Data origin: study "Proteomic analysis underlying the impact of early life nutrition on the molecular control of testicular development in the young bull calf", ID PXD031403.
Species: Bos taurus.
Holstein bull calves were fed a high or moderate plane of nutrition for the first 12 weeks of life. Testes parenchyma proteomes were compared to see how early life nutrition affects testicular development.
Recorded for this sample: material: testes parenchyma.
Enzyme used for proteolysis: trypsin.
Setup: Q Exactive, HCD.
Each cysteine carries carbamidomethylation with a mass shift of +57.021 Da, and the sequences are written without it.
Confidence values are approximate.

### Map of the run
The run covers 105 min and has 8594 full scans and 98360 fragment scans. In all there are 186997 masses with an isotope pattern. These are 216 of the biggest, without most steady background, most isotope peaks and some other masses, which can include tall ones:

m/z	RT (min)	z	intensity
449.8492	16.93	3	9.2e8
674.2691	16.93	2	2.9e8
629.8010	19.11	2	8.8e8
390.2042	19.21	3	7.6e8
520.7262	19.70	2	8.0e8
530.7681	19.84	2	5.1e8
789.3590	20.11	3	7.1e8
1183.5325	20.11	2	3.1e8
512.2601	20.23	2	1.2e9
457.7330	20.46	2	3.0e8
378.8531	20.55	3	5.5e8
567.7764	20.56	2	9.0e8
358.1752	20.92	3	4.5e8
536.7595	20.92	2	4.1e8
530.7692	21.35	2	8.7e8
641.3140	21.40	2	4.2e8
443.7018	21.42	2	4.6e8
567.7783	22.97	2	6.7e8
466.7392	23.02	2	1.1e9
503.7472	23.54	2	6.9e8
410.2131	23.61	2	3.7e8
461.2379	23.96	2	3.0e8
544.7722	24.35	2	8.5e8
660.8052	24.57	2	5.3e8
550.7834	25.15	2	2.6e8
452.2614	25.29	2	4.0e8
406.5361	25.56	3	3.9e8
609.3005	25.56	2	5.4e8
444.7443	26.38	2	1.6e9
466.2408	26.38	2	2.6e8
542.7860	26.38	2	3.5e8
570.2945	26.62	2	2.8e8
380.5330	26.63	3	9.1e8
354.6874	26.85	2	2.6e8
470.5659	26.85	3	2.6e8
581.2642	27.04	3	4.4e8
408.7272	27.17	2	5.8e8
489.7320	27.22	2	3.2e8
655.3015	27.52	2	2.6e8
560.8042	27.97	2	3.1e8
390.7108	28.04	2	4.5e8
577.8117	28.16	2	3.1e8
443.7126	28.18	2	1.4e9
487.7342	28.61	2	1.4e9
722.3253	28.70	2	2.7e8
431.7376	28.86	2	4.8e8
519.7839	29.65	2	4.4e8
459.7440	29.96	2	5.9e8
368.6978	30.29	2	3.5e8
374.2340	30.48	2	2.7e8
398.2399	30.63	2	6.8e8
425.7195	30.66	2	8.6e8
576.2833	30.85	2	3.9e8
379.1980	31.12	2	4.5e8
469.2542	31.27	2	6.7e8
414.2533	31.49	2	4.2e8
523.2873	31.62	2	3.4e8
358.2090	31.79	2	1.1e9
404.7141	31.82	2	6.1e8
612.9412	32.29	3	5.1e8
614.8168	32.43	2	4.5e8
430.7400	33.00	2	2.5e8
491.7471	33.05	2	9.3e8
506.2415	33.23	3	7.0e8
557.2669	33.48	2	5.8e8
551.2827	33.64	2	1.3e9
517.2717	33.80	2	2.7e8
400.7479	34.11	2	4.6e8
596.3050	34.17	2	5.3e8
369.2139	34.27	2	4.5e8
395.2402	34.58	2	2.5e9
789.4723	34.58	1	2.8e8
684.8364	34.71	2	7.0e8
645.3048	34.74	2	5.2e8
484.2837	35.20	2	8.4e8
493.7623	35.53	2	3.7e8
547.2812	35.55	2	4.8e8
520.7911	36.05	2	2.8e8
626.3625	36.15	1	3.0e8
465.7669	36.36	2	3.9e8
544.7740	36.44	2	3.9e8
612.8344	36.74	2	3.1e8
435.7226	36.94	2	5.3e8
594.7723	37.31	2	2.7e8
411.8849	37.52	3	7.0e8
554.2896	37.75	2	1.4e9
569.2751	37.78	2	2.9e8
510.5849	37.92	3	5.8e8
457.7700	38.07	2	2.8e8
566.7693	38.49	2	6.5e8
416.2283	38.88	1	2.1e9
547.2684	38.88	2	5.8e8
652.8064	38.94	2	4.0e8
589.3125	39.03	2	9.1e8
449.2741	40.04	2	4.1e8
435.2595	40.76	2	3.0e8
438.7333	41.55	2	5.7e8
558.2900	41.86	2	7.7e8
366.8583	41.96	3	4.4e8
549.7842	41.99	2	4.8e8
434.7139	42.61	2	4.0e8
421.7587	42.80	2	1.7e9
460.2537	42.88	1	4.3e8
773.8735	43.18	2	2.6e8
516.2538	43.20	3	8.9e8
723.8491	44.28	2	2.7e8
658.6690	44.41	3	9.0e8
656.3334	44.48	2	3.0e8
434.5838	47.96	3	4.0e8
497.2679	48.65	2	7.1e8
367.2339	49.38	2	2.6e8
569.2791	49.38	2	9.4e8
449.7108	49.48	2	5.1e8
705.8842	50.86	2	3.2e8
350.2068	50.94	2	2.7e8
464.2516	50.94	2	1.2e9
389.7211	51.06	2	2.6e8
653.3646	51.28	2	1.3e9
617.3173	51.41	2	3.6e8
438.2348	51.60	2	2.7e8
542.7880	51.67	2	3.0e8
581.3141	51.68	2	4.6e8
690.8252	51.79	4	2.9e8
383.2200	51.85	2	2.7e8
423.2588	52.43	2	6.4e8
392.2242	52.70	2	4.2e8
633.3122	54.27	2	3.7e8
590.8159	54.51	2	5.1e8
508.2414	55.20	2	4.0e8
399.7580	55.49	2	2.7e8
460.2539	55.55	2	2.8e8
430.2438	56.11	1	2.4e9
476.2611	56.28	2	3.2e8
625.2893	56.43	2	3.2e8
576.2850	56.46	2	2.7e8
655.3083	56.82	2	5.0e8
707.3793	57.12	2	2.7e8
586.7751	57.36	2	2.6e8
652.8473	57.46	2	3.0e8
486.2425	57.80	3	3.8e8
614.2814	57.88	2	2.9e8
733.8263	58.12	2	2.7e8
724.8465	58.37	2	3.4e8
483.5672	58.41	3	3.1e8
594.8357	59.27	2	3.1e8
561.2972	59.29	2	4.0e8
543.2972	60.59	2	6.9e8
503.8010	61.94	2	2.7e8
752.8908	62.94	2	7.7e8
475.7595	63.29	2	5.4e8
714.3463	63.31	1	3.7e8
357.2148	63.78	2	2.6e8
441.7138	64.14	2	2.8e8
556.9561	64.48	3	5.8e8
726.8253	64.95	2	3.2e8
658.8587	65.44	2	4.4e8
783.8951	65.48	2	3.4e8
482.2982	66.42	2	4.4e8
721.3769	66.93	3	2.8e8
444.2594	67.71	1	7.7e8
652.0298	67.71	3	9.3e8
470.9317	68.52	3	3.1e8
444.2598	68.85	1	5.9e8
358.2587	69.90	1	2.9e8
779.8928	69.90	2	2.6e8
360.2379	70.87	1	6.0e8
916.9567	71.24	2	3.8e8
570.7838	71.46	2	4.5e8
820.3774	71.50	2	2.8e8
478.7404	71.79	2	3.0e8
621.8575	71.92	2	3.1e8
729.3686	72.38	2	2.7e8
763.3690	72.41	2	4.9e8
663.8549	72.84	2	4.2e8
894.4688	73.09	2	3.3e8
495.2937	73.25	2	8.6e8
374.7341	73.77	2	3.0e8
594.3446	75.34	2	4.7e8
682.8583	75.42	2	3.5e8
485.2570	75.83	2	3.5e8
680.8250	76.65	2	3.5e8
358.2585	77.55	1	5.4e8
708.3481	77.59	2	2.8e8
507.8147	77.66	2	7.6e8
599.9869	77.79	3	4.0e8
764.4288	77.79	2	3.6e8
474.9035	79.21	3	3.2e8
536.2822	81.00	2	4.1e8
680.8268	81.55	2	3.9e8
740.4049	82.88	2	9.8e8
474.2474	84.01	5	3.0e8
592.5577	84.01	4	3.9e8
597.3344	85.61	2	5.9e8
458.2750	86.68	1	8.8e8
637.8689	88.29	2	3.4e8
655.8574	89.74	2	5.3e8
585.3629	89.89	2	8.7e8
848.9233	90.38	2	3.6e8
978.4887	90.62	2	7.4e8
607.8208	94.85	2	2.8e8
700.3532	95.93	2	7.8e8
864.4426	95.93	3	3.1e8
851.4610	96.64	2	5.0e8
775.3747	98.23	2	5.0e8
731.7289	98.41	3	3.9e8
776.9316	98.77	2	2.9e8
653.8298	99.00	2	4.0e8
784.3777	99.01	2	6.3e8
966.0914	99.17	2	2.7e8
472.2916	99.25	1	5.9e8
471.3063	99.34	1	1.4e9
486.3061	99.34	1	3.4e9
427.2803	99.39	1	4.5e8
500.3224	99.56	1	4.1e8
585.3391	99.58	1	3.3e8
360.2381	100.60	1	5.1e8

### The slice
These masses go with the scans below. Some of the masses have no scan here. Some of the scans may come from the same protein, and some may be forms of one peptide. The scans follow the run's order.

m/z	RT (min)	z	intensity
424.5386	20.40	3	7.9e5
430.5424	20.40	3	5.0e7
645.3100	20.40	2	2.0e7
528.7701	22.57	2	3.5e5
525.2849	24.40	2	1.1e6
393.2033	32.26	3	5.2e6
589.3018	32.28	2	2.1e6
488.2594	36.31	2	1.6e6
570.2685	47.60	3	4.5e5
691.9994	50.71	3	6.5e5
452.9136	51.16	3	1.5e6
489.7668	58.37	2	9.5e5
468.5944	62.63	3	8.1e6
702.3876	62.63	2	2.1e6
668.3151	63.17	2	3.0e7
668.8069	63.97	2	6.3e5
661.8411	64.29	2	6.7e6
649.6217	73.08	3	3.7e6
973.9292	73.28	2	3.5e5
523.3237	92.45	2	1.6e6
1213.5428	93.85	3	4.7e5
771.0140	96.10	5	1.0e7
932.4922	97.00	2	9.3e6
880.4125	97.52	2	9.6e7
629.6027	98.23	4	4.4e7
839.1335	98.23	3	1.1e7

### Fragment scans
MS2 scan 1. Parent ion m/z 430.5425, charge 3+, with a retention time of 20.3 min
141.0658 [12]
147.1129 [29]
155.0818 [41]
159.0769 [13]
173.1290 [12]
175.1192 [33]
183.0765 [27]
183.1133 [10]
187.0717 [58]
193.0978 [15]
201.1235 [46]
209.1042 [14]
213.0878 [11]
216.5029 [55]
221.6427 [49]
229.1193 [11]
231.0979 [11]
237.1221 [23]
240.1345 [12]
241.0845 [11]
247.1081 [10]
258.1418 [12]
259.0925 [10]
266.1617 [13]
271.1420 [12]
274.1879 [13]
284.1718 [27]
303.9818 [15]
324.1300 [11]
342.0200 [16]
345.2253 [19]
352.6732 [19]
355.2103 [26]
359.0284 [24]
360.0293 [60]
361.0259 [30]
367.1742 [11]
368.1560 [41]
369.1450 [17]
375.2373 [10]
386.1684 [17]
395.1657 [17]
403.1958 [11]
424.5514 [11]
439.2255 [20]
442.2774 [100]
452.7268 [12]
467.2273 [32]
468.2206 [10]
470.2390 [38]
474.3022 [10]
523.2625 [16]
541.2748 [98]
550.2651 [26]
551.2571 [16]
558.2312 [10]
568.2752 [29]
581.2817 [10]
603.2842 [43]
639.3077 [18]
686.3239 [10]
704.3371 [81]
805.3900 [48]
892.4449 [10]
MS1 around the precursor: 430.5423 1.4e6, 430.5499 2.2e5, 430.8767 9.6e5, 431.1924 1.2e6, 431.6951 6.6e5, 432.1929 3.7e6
Fragment ions: 147.1129 [y1]; 284.1718 [y2]; 355.2103 [y3]; 470.2390 [y4]; 541.2748 [y5]; 271.1420 [y5++]; 704.3371 [y6]; 352.6732 [y6++]; 805.3900 [y7]; 403.1958 [y7++]; 452.7268 [y8++]; 581.2817 [y11++]; 386.1684 [b4]; 266.1617 [y2-H2O]; 523.2625 [y5-H2O]; 686.3239 [y6-H2O]; 183.0765 [b2-NH3]; 368.1560 [b4-H2O]; 369.1450 [b4-NH3]; 467.2273 [b5-H2O]; 568.2752 [b6-H2O]; 324.1300 [int DAH]; 395.1657 [int ADAH]
Rank 1: QAGEVTYADAHK (almost certain)
Source protein: Serine/arginine-rich splicing factor 6 (SRSF6, Q3B7L6)

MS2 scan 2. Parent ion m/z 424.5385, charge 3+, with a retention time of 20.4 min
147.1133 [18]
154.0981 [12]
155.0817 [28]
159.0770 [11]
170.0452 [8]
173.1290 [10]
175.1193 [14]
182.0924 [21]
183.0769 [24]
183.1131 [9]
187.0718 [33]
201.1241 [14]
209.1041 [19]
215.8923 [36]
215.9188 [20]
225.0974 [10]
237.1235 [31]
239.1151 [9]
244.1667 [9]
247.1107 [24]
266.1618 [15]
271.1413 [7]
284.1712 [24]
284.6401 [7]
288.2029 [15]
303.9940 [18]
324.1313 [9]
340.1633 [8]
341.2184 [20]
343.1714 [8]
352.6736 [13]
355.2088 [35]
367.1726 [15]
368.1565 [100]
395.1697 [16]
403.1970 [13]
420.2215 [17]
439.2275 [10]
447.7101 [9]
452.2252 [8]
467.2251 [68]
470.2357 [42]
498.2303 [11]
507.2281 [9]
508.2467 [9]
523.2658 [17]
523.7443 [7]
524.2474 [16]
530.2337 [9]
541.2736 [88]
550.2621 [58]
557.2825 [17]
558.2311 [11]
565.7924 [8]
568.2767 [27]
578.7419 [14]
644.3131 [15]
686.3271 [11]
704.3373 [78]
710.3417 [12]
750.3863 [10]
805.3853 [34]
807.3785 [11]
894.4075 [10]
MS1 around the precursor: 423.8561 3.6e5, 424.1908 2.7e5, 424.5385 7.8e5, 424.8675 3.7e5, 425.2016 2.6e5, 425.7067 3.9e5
Compared with scan 1, the neutral mass is about 18.01 Da lighter. Recurring here: scan 1's y3, y4, y5, y5++, y6, y6++, y7 and y7++. Shifted by that mass: scan 1's b4 to 368.1565.
Fragment ions: 147.1133 [y1]; 284.1712 [y2]; 355.2088 [y3]; 470.2357 [y4]; 541.2736 [y5]; 271.1413 [y5++]; 704.3373 [y6]; 352.6736 [y6++]; 805.3853 [y7]; 403.1970 [y7++]; 508.2467 [y9++]; 368.1565 [b4]; 467.2251 [b5]; 568.2767 [b6]; 266.1618 [y2-H2O]; 452.2252 [y4-H2O]; 523.2658 [y5-H2O]; 524.2474 [y5-NH3]; 686.3271 [y6-H2O]; 182.0924 [b2-H2O]; 183.0769 [b2-NH3]; 239.1151 [b3-H2O]; 550.2621 [b6-H2O]; 340.1633 [a4]; 439.2275 [a5]; 159.0770 [int AD-CO]; 173.1290 [int VT-CO]; 183.1131 [int VT-H2O]; 187.0718 [int AD]; 201.1241 [int VT]; 209.1041 [int AH]; 324.1313 [int DAH]; 395.1697 [int ADAH]
Rank 1: QAGE(-18.01)VTYADAHK (highly likely)
Source protein: Serine/arginine-rich splicing factor 6 (SRSF6, Q3B7L6)

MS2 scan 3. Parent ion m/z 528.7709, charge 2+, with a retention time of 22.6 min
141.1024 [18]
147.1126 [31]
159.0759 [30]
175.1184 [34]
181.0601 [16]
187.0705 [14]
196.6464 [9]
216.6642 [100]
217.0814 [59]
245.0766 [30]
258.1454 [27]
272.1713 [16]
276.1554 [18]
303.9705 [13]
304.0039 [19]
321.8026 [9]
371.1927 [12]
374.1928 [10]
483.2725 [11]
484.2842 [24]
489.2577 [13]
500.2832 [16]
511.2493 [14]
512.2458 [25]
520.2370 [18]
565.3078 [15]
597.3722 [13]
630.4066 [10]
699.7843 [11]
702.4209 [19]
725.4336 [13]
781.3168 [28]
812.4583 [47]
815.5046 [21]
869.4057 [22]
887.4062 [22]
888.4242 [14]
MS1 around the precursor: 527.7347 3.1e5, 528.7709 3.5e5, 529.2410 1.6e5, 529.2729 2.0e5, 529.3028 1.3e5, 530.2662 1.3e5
Fragment ions: 147.1126 [y1]; 484.2842 [y4]; 597.3722 [y5]; 725.4336 [y7]; 812.4583 [y8]; 245.0766 [b2]; 217.0814 [a2]
Rank 1: DESGAIHVTK (almost certain)
Source protein: Vacuolar protein sorting-associated protein 8 homolog (VPS8, A0A3Q1MA47)

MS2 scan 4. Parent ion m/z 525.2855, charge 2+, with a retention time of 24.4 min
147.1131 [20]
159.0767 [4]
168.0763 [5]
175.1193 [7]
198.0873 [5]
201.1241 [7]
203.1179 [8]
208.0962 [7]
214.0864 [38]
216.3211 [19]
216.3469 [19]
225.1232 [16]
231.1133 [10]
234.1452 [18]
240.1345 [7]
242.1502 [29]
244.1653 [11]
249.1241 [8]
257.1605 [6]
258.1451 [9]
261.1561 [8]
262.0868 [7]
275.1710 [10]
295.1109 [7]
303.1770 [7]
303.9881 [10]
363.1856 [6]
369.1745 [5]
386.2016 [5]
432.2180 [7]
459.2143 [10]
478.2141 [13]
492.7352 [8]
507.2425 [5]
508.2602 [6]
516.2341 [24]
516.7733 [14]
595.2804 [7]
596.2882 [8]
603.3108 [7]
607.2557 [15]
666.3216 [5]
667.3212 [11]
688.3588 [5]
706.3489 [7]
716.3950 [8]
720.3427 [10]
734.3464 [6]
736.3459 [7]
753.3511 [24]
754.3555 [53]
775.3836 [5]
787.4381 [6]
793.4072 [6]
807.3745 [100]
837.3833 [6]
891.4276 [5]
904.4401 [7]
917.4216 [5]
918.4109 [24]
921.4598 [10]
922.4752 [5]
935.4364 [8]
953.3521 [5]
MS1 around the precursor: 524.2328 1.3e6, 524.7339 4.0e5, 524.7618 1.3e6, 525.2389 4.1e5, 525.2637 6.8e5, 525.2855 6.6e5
Fragment ions: 147.1131 [y1]; 275.1710 [y2]; 793.4072 [y6]; 921.4598 [y7]; 257.1605 [b2]; 386.2016 [b3]; 258.1451 [y2-NH3]; 904.4401 [y7-NH3]; 240.1345 [b2-NH3]; 369.1745 [b3-NH3]; 516.7733 [p-NH3++]
Rank 1: KQEFLEQK (highly likely)
Source protein: Charged multivesicular body protein 4a (CHMP4A, A2VDY3)
Likely interfering peptide: FM(+15.99)SAYEQR [z=2] - 175.1193 [y1]; 295.1109 [b2]; 303.1770 [y2]; 432.2180 [y3]; 595.2804 [y4]; 666.3216 [y5]; 753.3511 [y6]

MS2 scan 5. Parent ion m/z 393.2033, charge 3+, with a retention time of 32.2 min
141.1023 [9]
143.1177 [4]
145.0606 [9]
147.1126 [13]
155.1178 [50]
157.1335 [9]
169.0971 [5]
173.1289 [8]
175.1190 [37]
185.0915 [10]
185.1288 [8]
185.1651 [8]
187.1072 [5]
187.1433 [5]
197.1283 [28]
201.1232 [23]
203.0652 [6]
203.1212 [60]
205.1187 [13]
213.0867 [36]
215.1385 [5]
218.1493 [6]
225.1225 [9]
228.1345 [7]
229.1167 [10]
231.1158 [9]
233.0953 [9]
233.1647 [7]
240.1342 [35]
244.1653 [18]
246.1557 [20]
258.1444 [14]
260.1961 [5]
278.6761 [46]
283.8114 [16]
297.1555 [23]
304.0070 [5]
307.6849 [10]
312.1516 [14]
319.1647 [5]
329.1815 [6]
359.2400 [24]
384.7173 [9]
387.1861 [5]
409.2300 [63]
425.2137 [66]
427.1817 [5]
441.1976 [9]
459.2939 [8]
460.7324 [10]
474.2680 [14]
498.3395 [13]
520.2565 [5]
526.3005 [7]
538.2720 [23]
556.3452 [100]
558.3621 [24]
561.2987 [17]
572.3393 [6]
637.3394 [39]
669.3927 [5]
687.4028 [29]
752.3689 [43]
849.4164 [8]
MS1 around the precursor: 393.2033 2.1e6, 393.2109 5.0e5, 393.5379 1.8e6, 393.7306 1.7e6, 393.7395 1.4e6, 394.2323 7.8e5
Fragment ions: 175.1190 [y1]; 409.2300 [y3]; 205.1187 [y3++]; 538.2720 [y4]; 637.3394 [y5]; 752.3689 [y6]; 849.4164 [y7]; 425.2137 [y7++]; 460.7324 [y8++]; 145.0606 [b2]; 258.1444 [b3]; 329.1815 [b4]; 520.2565 [y4-H2O]; 240.1342 [b3-H2O]; 441.1976 [int PDVE]
Rank 1: GSLAPDVEPHR (almost certain)
Source protein: L antigen family member 3 (LAGE3, A0A3Q1ME46)

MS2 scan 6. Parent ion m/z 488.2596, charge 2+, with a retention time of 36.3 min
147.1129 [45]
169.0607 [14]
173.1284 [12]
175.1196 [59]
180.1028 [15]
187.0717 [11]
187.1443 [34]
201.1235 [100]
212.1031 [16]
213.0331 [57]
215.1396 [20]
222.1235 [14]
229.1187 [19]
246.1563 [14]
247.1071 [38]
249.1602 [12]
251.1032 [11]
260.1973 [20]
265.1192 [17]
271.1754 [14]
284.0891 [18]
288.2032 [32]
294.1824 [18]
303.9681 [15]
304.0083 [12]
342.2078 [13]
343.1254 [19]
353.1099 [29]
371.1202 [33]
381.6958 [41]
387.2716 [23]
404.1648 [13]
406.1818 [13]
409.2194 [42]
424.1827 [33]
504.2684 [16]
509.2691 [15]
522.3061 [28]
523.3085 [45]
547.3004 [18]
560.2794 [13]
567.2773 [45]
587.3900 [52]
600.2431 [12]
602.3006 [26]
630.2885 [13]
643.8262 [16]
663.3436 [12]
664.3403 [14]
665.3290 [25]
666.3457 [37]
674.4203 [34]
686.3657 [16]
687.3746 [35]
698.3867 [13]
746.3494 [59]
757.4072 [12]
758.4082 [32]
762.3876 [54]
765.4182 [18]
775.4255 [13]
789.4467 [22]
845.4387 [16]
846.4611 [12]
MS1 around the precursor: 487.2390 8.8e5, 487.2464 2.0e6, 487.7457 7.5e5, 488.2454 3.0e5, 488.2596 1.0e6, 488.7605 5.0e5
Fragment ions: 175.1196 [y1]; 288.2032 [y2]; 387.2716 [y3]; 587.3900 [y5]; 674.4203 [y6]; 789.4467 [y7]; 846.4611 [y8]; 187.0717 [b2]; 271.1754 [y2-NH3]; 169.0607 [b2-H2O]; 284.0891 [b3-H2O]; 371.1202 [b4-H2O]
Rank 1: EGDSVTVLR (almost certain)
Source protein: Protein phosphatase 1 regulatory subunit 13 like (PPP1R13L, F6RNH4)

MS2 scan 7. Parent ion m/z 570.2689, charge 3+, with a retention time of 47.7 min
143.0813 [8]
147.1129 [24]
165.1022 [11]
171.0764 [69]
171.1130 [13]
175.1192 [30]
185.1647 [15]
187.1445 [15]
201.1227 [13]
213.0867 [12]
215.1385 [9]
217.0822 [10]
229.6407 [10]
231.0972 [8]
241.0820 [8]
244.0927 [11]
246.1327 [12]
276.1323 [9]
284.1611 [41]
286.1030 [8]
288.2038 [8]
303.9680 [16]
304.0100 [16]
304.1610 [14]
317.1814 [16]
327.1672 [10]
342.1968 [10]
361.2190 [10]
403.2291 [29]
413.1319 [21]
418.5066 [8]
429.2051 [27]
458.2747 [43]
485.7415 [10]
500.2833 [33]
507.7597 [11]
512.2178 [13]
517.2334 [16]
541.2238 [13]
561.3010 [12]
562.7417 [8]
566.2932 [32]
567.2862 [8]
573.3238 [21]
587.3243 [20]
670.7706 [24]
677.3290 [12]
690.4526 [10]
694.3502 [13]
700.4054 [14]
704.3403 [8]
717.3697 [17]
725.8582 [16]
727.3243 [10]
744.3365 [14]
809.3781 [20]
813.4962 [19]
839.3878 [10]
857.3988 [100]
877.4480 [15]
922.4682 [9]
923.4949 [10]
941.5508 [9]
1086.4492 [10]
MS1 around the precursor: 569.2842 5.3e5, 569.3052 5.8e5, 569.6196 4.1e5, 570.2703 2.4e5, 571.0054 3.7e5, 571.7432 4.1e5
Fragment ions: 175.1192 [y1]; 361.2190 [y3]; 458.2747 [y4]; 229.6407 [y4++]; 877.4480 [y8]; 507.7597 [y9++]; 725.8582 [y13++]; 587.3243 [y5-H2O]; 241.0820 [b2-H2O]; 1086.4492 [b10-H2O]; 231.0972 [a2]
Rank 1: EESFTTHGTNFPVSR (highly likely)
Source protein: Laminin subunit alpha-2 (LAMA2, F1MMT2)
Likely interfering peptide: FQSSHHPSDM(+15.99)TSLDQYVER [z=4] - 276.1323 [b2]; 304.1610 [y2]; 403.2291 [y3]; 566.2932 [y4]; 694.3502 [y5]; 809.3781 [y6]; 922.4682 [y7]

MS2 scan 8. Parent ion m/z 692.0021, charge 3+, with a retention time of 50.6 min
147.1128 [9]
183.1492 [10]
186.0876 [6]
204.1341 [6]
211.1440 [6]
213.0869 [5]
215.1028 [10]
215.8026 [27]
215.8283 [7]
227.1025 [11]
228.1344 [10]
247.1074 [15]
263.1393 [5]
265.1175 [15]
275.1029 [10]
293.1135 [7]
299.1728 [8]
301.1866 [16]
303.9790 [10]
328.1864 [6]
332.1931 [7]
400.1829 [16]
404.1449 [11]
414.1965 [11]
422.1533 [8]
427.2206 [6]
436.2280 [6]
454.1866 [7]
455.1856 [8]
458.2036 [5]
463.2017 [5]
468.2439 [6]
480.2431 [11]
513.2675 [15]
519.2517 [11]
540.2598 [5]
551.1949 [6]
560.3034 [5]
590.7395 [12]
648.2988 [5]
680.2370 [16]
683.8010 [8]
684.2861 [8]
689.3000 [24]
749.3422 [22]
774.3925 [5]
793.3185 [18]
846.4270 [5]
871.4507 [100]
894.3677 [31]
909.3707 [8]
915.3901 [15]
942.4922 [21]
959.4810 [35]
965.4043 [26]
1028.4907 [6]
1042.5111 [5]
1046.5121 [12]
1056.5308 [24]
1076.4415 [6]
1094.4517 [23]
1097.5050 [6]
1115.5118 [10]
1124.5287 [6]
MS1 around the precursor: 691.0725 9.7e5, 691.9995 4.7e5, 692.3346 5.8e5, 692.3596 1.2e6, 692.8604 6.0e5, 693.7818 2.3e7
Fragment ions: 519.2517 [y5]; 648.2988 [y6]; 749.3422 [y7]; 959.4810 [y9]; 480.2431 [y9++]; 1046.5121 [y10]; 463.2017 [b6]; 689.3000 [b8]; 915.3901 [b10]; 458.2036 [b10++]; 1115.5118 [b12]; 1097.5050 [b12-H2O]; 427.2206 [int PELS]
Rank 1: HGGPGGPEPELSPITEGSEAR (highly likely)
Source protein: Protein phosphatase 1 regulatory subunit 13 like (PPP1R13L, F6RNH4)

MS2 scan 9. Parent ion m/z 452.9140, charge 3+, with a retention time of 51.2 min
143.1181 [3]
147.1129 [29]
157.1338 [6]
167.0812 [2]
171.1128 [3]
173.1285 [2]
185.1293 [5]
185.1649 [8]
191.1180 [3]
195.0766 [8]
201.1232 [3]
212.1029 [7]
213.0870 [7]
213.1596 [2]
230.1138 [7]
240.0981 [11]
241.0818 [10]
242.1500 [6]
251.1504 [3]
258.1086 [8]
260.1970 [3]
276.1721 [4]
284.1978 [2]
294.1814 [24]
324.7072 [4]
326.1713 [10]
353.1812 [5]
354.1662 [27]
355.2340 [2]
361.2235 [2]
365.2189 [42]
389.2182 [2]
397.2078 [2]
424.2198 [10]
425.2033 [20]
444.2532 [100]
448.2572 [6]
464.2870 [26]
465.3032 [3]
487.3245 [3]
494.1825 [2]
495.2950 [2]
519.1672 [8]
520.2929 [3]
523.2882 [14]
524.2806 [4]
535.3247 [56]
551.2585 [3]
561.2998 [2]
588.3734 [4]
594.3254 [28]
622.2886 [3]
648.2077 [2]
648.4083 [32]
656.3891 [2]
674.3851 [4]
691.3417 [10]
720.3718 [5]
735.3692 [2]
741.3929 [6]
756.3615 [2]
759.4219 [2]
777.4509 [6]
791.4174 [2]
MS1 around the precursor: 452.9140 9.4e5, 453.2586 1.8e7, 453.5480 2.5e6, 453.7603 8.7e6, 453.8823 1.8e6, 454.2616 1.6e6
Fragment ions: 147.1129 [y1]; 260.1970 [y2]; 487.3245 [y4]; 588.3734 [y5]; 551.2585 [b5]
Rank 1: INHADFATVQLK (highly likely)
Source protein: Laminin subunit alpha-2 (LAMA2, F1MMT2)
Likely interfering peptide: QEIAVAFK [z=2] - 258.1086 [b2]; 294.1814 [y2]; 365.2189 [y3]; 464.2870 [y4]; 535.3247 [y5]; 648.4083 [y6]; 777.4509 [y7]

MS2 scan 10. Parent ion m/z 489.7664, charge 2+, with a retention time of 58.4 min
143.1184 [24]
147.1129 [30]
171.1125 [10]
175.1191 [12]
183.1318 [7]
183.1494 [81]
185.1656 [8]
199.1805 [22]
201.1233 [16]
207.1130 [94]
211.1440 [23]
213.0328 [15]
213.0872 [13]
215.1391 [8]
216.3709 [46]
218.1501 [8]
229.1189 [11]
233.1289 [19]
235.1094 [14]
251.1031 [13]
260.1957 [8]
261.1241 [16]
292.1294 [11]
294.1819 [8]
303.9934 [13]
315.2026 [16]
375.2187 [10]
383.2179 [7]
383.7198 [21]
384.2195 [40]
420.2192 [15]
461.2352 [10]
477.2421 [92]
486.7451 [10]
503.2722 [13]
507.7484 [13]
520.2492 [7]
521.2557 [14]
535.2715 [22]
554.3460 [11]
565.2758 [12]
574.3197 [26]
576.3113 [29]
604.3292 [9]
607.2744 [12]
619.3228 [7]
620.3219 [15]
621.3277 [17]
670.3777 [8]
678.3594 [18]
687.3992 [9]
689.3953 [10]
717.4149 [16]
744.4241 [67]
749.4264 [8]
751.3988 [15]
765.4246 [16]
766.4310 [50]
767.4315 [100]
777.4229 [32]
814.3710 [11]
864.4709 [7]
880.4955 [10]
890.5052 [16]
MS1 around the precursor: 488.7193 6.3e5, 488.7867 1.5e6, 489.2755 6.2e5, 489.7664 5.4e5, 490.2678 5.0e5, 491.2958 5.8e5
Fragment ions: 147.1129 [y1]; 218.1501 [y2]; 461.2352 [y4]; 574.3197 [y5]; 687.3992 [y6]; 744.4241 [y7]; 235.1094 [b2]; 292.1294 [b3]; 201.1233 [y2-NH3]; 670.3777 [y6-NH3]; 207.1130 [a2]
Rank 1: SFGILNEAK (almost certain)
Source protein: Laminin subunit alpha-2 (LAMA2, F1MMT2)

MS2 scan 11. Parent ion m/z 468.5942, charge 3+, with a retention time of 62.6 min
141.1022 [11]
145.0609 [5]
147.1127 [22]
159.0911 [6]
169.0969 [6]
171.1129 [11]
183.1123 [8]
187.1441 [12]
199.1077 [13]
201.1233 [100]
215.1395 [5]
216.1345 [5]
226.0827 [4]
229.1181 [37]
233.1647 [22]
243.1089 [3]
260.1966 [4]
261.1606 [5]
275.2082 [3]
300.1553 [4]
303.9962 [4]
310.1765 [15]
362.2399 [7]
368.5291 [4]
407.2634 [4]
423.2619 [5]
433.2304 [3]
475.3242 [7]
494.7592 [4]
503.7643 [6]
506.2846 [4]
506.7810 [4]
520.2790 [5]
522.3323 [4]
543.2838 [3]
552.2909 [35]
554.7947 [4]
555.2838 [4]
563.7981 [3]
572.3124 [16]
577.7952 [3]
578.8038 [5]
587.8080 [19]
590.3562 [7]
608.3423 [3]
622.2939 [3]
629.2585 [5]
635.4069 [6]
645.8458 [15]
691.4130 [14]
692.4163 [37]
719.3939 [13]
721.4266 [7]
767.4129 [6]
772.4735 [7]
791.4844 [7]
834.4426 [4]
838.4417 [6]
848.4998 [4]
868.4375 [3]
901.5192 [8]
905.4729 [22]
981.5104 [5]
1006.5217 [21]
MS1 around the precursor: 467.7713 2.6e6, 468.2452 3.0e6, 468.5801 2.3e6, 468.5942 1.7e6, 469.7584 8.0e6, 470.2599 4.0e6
Fragment ions: 147.1127 [y1]; 310.1765 [y2]; 423.2619 [y3]; 522.3323 [y4]; 635.4069 [y5]; 772.4735 [y6]; 901.5192 [y7]; 572.3124 [y9++]; 645.8458 [y10++]; 261.1606 [b2]; 981.5104 [b8]; 506.2846 [y8-H2O++]; 506.7810 [y8-NH3++]; 563.7981 [y9-NH3++]; 233.1647 [a2]
Rank 1: LFNQEHLVIYK (almost certain)
Source protein: Nudix hydrolase 9 (NUDT9, F6RY34)
Likely interfering peptide: DLAPTWEDLSKK [z=3] - 229.1181 [b2]; 275.2082 [y2]; 300.1553 [b3]; 362.2399 [y3]; 475.3242 [y4]; 590.3562 [y5]; 719.3939 [y6]; 905.4729 [y7]; 1006.5217 [y8]

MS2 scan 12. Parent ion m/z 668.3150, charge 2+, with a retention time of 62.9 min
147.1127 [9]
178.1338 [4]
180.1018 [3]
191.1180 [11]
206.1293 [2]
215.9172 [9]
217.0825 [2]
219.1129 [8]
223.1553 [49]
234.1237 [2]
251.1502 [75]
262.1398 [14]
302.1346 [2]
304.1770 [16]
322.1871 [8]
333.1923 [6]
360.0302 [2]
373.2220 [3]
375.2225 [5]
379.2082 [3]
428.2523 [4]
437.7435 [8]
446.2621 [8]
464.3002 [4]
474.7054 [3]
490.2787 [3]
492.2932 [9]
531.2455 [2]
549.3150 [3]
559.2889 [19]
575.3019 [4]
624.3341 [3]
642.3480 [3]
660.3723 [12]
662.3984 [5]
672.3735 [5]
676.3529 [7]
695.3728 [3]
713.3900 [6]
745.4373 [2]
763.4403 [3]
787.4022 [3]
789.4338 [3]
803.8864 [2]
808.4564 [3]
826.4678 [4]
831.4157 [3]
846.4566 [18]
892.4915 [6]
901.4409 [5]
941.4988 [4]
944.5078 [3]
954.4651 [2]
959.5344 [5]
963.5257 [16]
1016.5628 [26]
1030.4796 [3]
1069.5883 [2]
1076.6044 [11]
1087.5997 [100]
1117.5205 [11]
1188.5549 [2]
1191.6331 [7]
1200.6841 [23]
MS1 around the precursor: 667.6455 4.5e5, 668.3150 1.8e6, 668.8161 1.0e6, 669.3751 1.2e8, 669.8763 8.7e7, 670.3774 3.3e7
Fragment ions: 147.1127 [y1]; 333.1923 [y2]; 559.2889 [y4]; 672.3735 [y5]; 787.4022 [y6]; 901.4409 [y7]; 1030.4796 [y8]; 1117.5205 [y9]; 1188.5549 [y10]; 219.1129 [b2]; 191.1180 [a2]
Rank 1: FASENDLPEWK (highly likely)
Source protein: Ran-specific GTPase-activating protein (RANBP1, Q3T0M7)

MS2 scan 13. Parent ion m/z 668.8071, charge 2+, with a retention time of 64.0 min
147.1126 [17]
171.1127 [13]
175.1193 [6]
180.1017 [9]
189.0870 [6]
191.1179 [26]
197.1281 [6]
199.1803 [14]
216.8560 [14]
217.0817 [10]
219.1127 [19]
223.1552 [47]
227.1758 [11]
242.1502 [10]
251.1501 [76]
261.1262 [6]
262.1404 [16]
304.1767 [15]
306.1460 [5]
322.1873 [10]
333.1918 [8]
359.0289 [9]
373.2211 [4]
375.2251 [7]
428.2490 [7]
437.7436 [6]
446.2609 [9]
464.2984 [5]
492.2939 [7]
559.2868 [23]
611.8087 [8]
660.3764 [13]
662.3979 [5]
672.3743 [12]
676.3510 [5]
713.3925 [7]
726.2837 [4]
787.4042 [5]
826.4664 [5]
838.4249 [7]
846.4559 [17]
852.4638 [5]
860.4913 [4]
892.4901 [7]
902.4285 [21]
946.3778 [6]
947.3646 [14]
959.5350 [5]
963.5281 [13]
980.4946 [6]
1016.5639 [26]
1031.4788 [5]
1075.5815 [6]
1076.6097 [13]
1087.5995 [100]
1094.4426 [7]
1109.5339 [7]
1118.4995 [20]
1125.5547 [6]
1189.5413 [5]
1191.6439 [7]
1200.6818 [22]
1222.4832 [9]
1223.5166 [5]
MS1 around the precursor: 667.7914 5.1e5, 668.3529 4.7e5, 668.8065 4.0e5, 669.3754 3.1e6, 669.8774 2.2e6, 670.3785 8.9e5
Compared with scan 12, the neutral mass is about 0.98 Da heavier. The peaks in common include scan 12's b2, y1, y2, y4, y5 and y6. Moved by the same mass: scan 12's y7 to 902.4285, y8 to 1031.4788, y9 to 1118.4995, y10 to 1189.5413.
Fragment ions: 147.1126 [y1]; 333.1918 [y2]; 559.2868 [y4]; 672.3743 [y5]; 787.4042 [y6]; 902.4285 [y7]; 1031.4788 [y8]; 1118.4995 [y9]; 1189.5413 [y10]; 219.1127 [b2]; 306.1460 [b3]; 191.1179 [a2]
Rank 1: FASEN(+0.98)DLPEWK (almost certain)
Source protein: Ran-specific GTPase-activating protein (RANBP1, Q3T0M7)

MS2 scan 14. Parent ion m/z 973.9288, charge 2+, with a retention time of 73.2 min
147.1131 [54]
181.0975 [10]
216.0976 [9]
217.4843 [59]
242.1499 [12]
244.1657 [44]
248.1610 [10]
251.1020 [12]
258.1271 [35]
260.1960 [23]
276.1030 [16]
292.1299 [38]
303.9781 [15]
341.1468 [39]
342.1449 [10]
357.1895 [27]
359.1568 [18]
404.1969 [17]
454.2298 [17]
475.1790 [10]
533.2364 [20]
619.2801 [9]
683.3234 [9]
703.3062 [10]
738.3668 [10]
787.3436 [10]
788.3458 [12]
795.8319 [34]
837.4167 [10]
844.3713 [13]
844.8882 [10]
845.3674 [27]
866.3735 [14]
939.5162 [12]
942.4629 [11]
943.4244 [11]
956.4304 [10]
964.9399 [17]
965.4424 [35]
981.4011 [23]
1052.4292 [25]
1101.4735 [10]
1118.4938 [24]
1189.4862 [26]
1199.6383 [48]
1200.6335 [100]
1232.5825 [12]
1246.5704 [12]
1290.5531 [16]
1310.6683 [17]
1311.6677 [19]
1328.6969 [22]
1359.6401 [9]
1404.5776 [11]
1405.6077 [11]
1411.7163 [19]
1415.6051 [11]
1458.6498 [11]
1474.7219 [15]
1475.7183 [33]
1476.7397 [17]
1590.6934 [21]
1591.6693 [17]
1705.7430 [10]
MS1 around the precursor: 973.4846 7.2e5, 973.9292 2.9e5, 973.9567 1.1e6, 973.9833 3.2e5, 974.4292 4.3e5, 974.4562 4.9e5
Fragment ions: 147.1131 [y1]; 244.1657 [y2]; 404.1969 [y3]; 533.2364 [y4]; 866.3735 [y7]; 981.4011 [y8]; 1052.4292 [y9]; 1189.4862 [y10]; 1290.5531 [y11]; 1404.5776 [y12]; 1590.6934 [y13]; 795.8319 [y13++]; 845.3674 [y14++]; 258.1271 [b2]; 357.1895 [b3]; 964.9399 [p-H2O++]; 965.4424 [p-H2O++ isotope]
Rank 1: AWVWNTHADFADECPK (almost certain)
Source protein: Ran-specific GTPase-activating protein (RANBP1, Q3T0M7)
Likely interfering peptide: DAATIM(+15.99)QPYFTSSGLVTK [z=2] - 248.1610 [y2]; 359.1568 [b4]; 619.2801 [b6]; 939.5162 [y9]; 1199.6383 [y11]; 1474.7219 [y13]

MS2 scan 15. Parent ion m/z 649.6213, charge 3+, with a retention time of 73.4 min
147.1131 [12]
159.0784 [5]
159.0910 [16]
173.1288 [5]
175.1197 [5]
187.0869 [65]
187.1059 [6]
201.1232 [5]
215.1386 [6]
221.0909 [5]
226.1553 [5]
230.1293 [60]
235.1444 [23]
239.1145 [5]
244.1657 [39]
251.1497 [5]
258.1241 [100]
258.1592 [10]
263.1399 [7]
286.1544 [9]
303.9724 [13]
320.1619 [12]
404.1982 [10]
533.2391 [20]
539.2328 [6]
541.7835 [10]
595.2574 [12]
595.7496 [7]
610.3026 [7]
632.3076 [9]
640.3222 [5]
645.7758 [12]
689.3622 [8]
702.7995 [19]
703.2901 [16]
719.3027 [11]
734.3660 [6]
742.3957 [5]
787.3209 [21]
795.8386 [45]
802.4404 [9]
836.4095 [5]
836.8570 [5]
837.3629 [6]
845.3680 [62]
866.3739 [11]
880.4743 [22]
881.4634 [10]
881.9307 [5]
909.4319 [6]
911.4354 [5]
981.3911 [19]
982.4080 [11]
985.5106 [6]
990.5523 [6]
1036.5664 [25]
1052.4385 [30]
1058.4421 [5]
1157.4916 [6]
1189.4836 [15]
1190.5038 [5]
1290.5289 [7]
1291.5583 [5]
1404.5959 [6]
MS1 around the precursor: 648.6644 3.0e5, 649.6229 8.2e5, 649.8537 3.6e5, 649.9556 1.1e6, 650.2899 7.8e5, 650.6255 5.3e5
Same neutral mass as scan 14, in a different charge state and at about the same time. Shared peaks include scan 14's y7, y8, y9, y10, y11, y12, y13++ and y14++.
Fragment ions: 147.1131 [y1]; 244.1657 [y2]; 404.1982 [y3]; 533.2391 [y4]; 719.3027 [y6]; 866.3739 [y7]; 981.3911 [y8]; 1052.4385 [y9]; 1189.4836 [y10]; 595.2574 [y10++]; 1290.5289 [y11]; 645.7758 [y11++]; 1404.5959 [y12]; 702.7995 [y12++]; 795.8386 [y13++]; 845.3680 [y14++]; 258.1241 [b2]; 226.1553 [y2-H2O]; 787.3209 [y13-NH3++]; 836.8570 [y14-NH3++]; 230.1293 [a2]; 239.1145 [int TH]; 258.1592 [int WV-CO]; 286.1544 [int WV]; 539.2328 [int WNTH]; 159.0910 [immonium W]; 837.3629 [y14-NH3++ isotope]
Rank 1: AWVWNTHADFADECPK (almost certain)
Source protein: Ran-specific GTPase-activating protein (RANBP1, Q3T0M7)

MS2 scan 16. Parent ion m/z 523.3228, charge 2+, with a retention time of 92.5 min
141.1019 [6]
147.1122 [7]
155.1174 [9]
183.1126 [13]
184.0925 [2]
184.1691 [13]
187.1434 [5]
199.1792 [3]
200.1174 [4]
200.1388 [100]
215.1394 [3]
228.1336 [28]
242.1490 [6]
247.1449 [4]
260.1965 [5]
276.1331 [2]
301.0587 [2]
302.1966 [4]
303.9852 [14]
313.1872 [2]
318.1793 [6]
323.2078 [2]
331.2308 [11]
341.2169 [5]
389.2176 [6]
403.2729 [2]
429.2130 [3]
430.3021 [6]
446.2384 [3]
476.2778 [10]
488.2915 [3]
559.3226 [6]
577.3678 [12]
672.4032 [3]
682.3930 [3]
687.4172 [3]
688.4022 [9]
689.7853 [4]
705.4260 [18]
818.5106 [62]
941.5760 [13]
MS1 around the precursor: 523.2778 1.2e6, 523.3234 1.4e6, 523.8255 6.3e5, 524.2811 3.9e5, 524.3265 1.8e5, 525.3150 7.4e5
Fragment ions: 147.1122 [y1]; 260.1965 [y2]; 331.2308 [y3]; 430.3021 [y4]; 577.3678 [y5]; 705.4260 [y6]; 818.5106 [y7]; 228.1336 [b2]; 341.2169 [b3]; 688.4022 [y6-NH3]; 323.2078 [b3-H2O]; 200.1388 [a2]; 242.1490 [int LQ]; 247.1449 [int FV]; 276.1331 [int QF]; 318.1793 [int FVA]; 389.2176 [int LQF]; 446.2384 [int QFVA]
Rank 1: NILQFVAIK (almost certain)
Source protein: Nudix hydrolase 9 (NUDT9, F6RY34)

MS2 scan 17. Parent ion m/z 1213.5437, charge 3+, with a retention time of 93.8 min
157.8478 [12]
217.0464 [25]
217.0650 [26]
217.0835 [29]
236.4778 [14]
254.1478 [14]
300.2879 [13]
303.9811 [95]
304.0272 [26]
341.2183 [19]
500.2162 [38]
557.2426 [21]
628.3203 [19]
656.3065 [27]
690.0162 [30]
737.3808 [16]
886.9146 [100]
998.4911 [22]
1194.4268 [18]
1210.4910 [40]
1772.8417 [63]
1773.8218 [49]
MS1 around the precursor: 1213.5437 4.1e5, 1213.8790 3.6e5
Fragment ions: 737.3808 [y7]; 998.4911 [y10]; 1772.8417 [y17]; 886.9146 [y17++]; 1210.4910 [b10]; 254.1478 [int VPG]; 500.2162 [int PGVMD]
Rank 1: CWSSDTYNPVPGVMDGVPSANNYQGGFGTTLM(+15.99)AK selected as M+1 (about even)
Source protein: 3-hydroxyisobutyrate dehydrogenase, mitochondrial (HIBADH, Q2HJD7), if the peptide is right

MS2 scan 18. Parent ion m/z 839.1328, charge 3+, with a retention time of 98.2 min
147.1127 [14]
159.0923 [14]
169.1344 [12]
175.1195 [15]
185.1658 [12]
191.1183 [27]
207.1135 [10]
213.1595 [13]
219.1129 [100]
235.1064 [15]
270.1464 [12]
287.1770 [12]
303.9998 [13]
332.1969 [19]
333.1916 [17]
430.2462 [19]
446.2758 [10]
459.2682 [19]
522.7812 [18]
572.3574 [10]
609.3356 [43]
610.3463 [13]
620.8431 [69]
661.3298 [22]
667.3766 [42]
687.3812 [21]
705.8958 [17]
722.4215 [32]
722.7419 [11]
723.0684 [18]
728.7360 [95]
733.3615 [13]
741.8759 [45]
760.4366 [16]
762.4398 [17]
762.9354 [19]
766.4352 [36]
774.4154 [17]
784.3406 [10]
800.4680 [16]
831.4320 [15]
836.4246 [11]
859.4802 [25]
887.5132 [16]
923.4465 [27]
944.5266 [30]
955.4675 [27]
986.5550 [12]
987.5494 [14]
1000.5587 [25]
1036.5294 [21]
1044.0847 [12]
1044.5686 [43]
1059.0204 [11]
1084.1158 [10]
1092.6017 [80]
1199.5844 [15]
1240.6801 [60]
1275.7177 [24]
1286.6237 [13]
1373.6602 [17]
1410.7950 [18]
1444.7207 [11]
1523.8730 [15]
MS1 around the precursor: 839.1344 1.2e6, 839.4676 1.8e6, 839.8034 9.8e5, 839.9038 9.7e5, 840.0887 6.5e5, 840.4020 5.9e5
Fragment ions: 175.1195 [y1]; 333.1916 [y3]; 446.2758 [y4]; 609.3356 [y5]; 722.4215 [y6]; 859.4802 [y7]; 430.2462 [y7++]; 987.5494 [y8]; 1044.5686 [y9]; 522.7812 [y9++]; 1240.6801 [y11]; 620.8431 [y11++]; 1410.7950 [y13]; 705.8958 [y13++]; 1523.8730 [y14]; 762.4398 [y14++]; 887.5132 [y16++]; 1000.5587 [y18++]; 1044.0847 [y19++]; 1092.6017 [y20++]; 728.7360 [y20+++]; 766.4352 [y21+++]; 219.1129 [b2]; 332.1969 [b3]; 1275.7177 [b12]; 191.1183 [a2]; 661.3298 [int PSPEHI]; 762.9354 [y14++ isotope]
Rank 1: FALPSPEHILGLPVGQHIYLSAR (almost certain)
Source protein: NADH-cytochrome b5 reductase 3 (CYB5R3, P07514)

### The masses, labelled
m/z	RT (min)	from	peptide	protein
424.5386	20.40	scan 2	QAGE(-18.01)VTYADAHK	SRSF6
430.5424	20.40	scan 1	QAGEVTYADAHK	SRSF6
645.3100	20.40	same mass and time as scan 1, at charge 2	QAGEVTYADAHK	SRSF6
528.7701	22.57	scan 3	DESGAIHVTK	VPS8
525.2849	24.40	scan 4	KQEFLEQK	CHMP4A
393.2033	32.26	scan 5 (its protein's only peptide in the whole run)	GSLAPDVEPHR	LAGE3 (rests on one peptide)
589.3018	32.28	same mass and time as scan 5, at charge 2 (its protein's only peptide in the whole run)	GSLAPDVEPHR	LAGE3 (rests on one peptide)
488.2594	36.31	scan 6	EGDSVTVLR	PPP1R13L
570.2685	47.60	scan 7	EESFTTHGTNFPVSR	LAMA2
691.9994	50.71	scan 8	HGGPGGPEPELSPITEGSEAR	PPP1R13L
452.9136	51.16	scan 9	INHADFATVQLK	LAMA2
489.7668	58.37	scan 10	SFGILNEAK	LAMA2
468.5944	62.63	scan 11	LFNQEHLVIYK	NUDT9
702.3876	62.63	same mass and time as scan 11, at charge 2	LFNQEHLVIYK	NUDT9
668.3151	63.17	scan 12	FASENDLPEWK	RANBP1
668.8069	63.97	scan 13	FASEN(+0.98)DLPEWK	RANBP1
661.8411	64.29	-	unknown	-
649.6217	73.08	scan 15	AWVWNTHADFADECPK	RANBP1
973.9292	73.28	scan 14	AWVWNTHADFADECPK	RANBP1
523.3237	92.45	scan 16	NILQFVAIK	NUDT9
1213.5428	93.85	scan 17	CWSSDTYNPVPGVMDGVPSANNYQGGFGTTLM(+15.99)AK selected as M+1 (uncertain)	HIBADH, if the peptide is right
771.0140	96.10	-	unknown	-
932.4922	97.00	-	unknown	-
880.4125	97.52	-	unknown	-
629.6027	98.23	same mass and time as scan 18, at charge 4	FALPSPEHILGLPVGQHIYLSAR	CYB5R3
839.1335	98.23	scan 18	FALPSPEHILGLPVGQHIYLSAR	CYB5R3

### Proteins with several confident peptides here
- Scans 6 and 8: 2 peptides of Protein phosphatase 1 regulatory subunit 13 like (PPP1R13L, F6RNH4). These scans cover residues 647-667 and 872-880 of its 919 residues.
- Scans 7, 9 and 10: 3 peptides of Laminin subunit alpha-2 (LAMA2, F1MMT2). These scans cover residues 663-677, 1980-1988 and 2808-2819 of its 3122 residues.
- Scans 11 and 16: 2 peptides of Nudix hydrolase 9 (NUDT9, F6RY34). These scans cover residues 195-203 and 256-266 of its 350 residues.
- Scans 12, 13, 14 and 15: 2 peptides of Ran-specific GTPase-activating protein (RANBP1, Q3T0M7). These scans cover residues 58-68 and 119-134 of its 206 residues.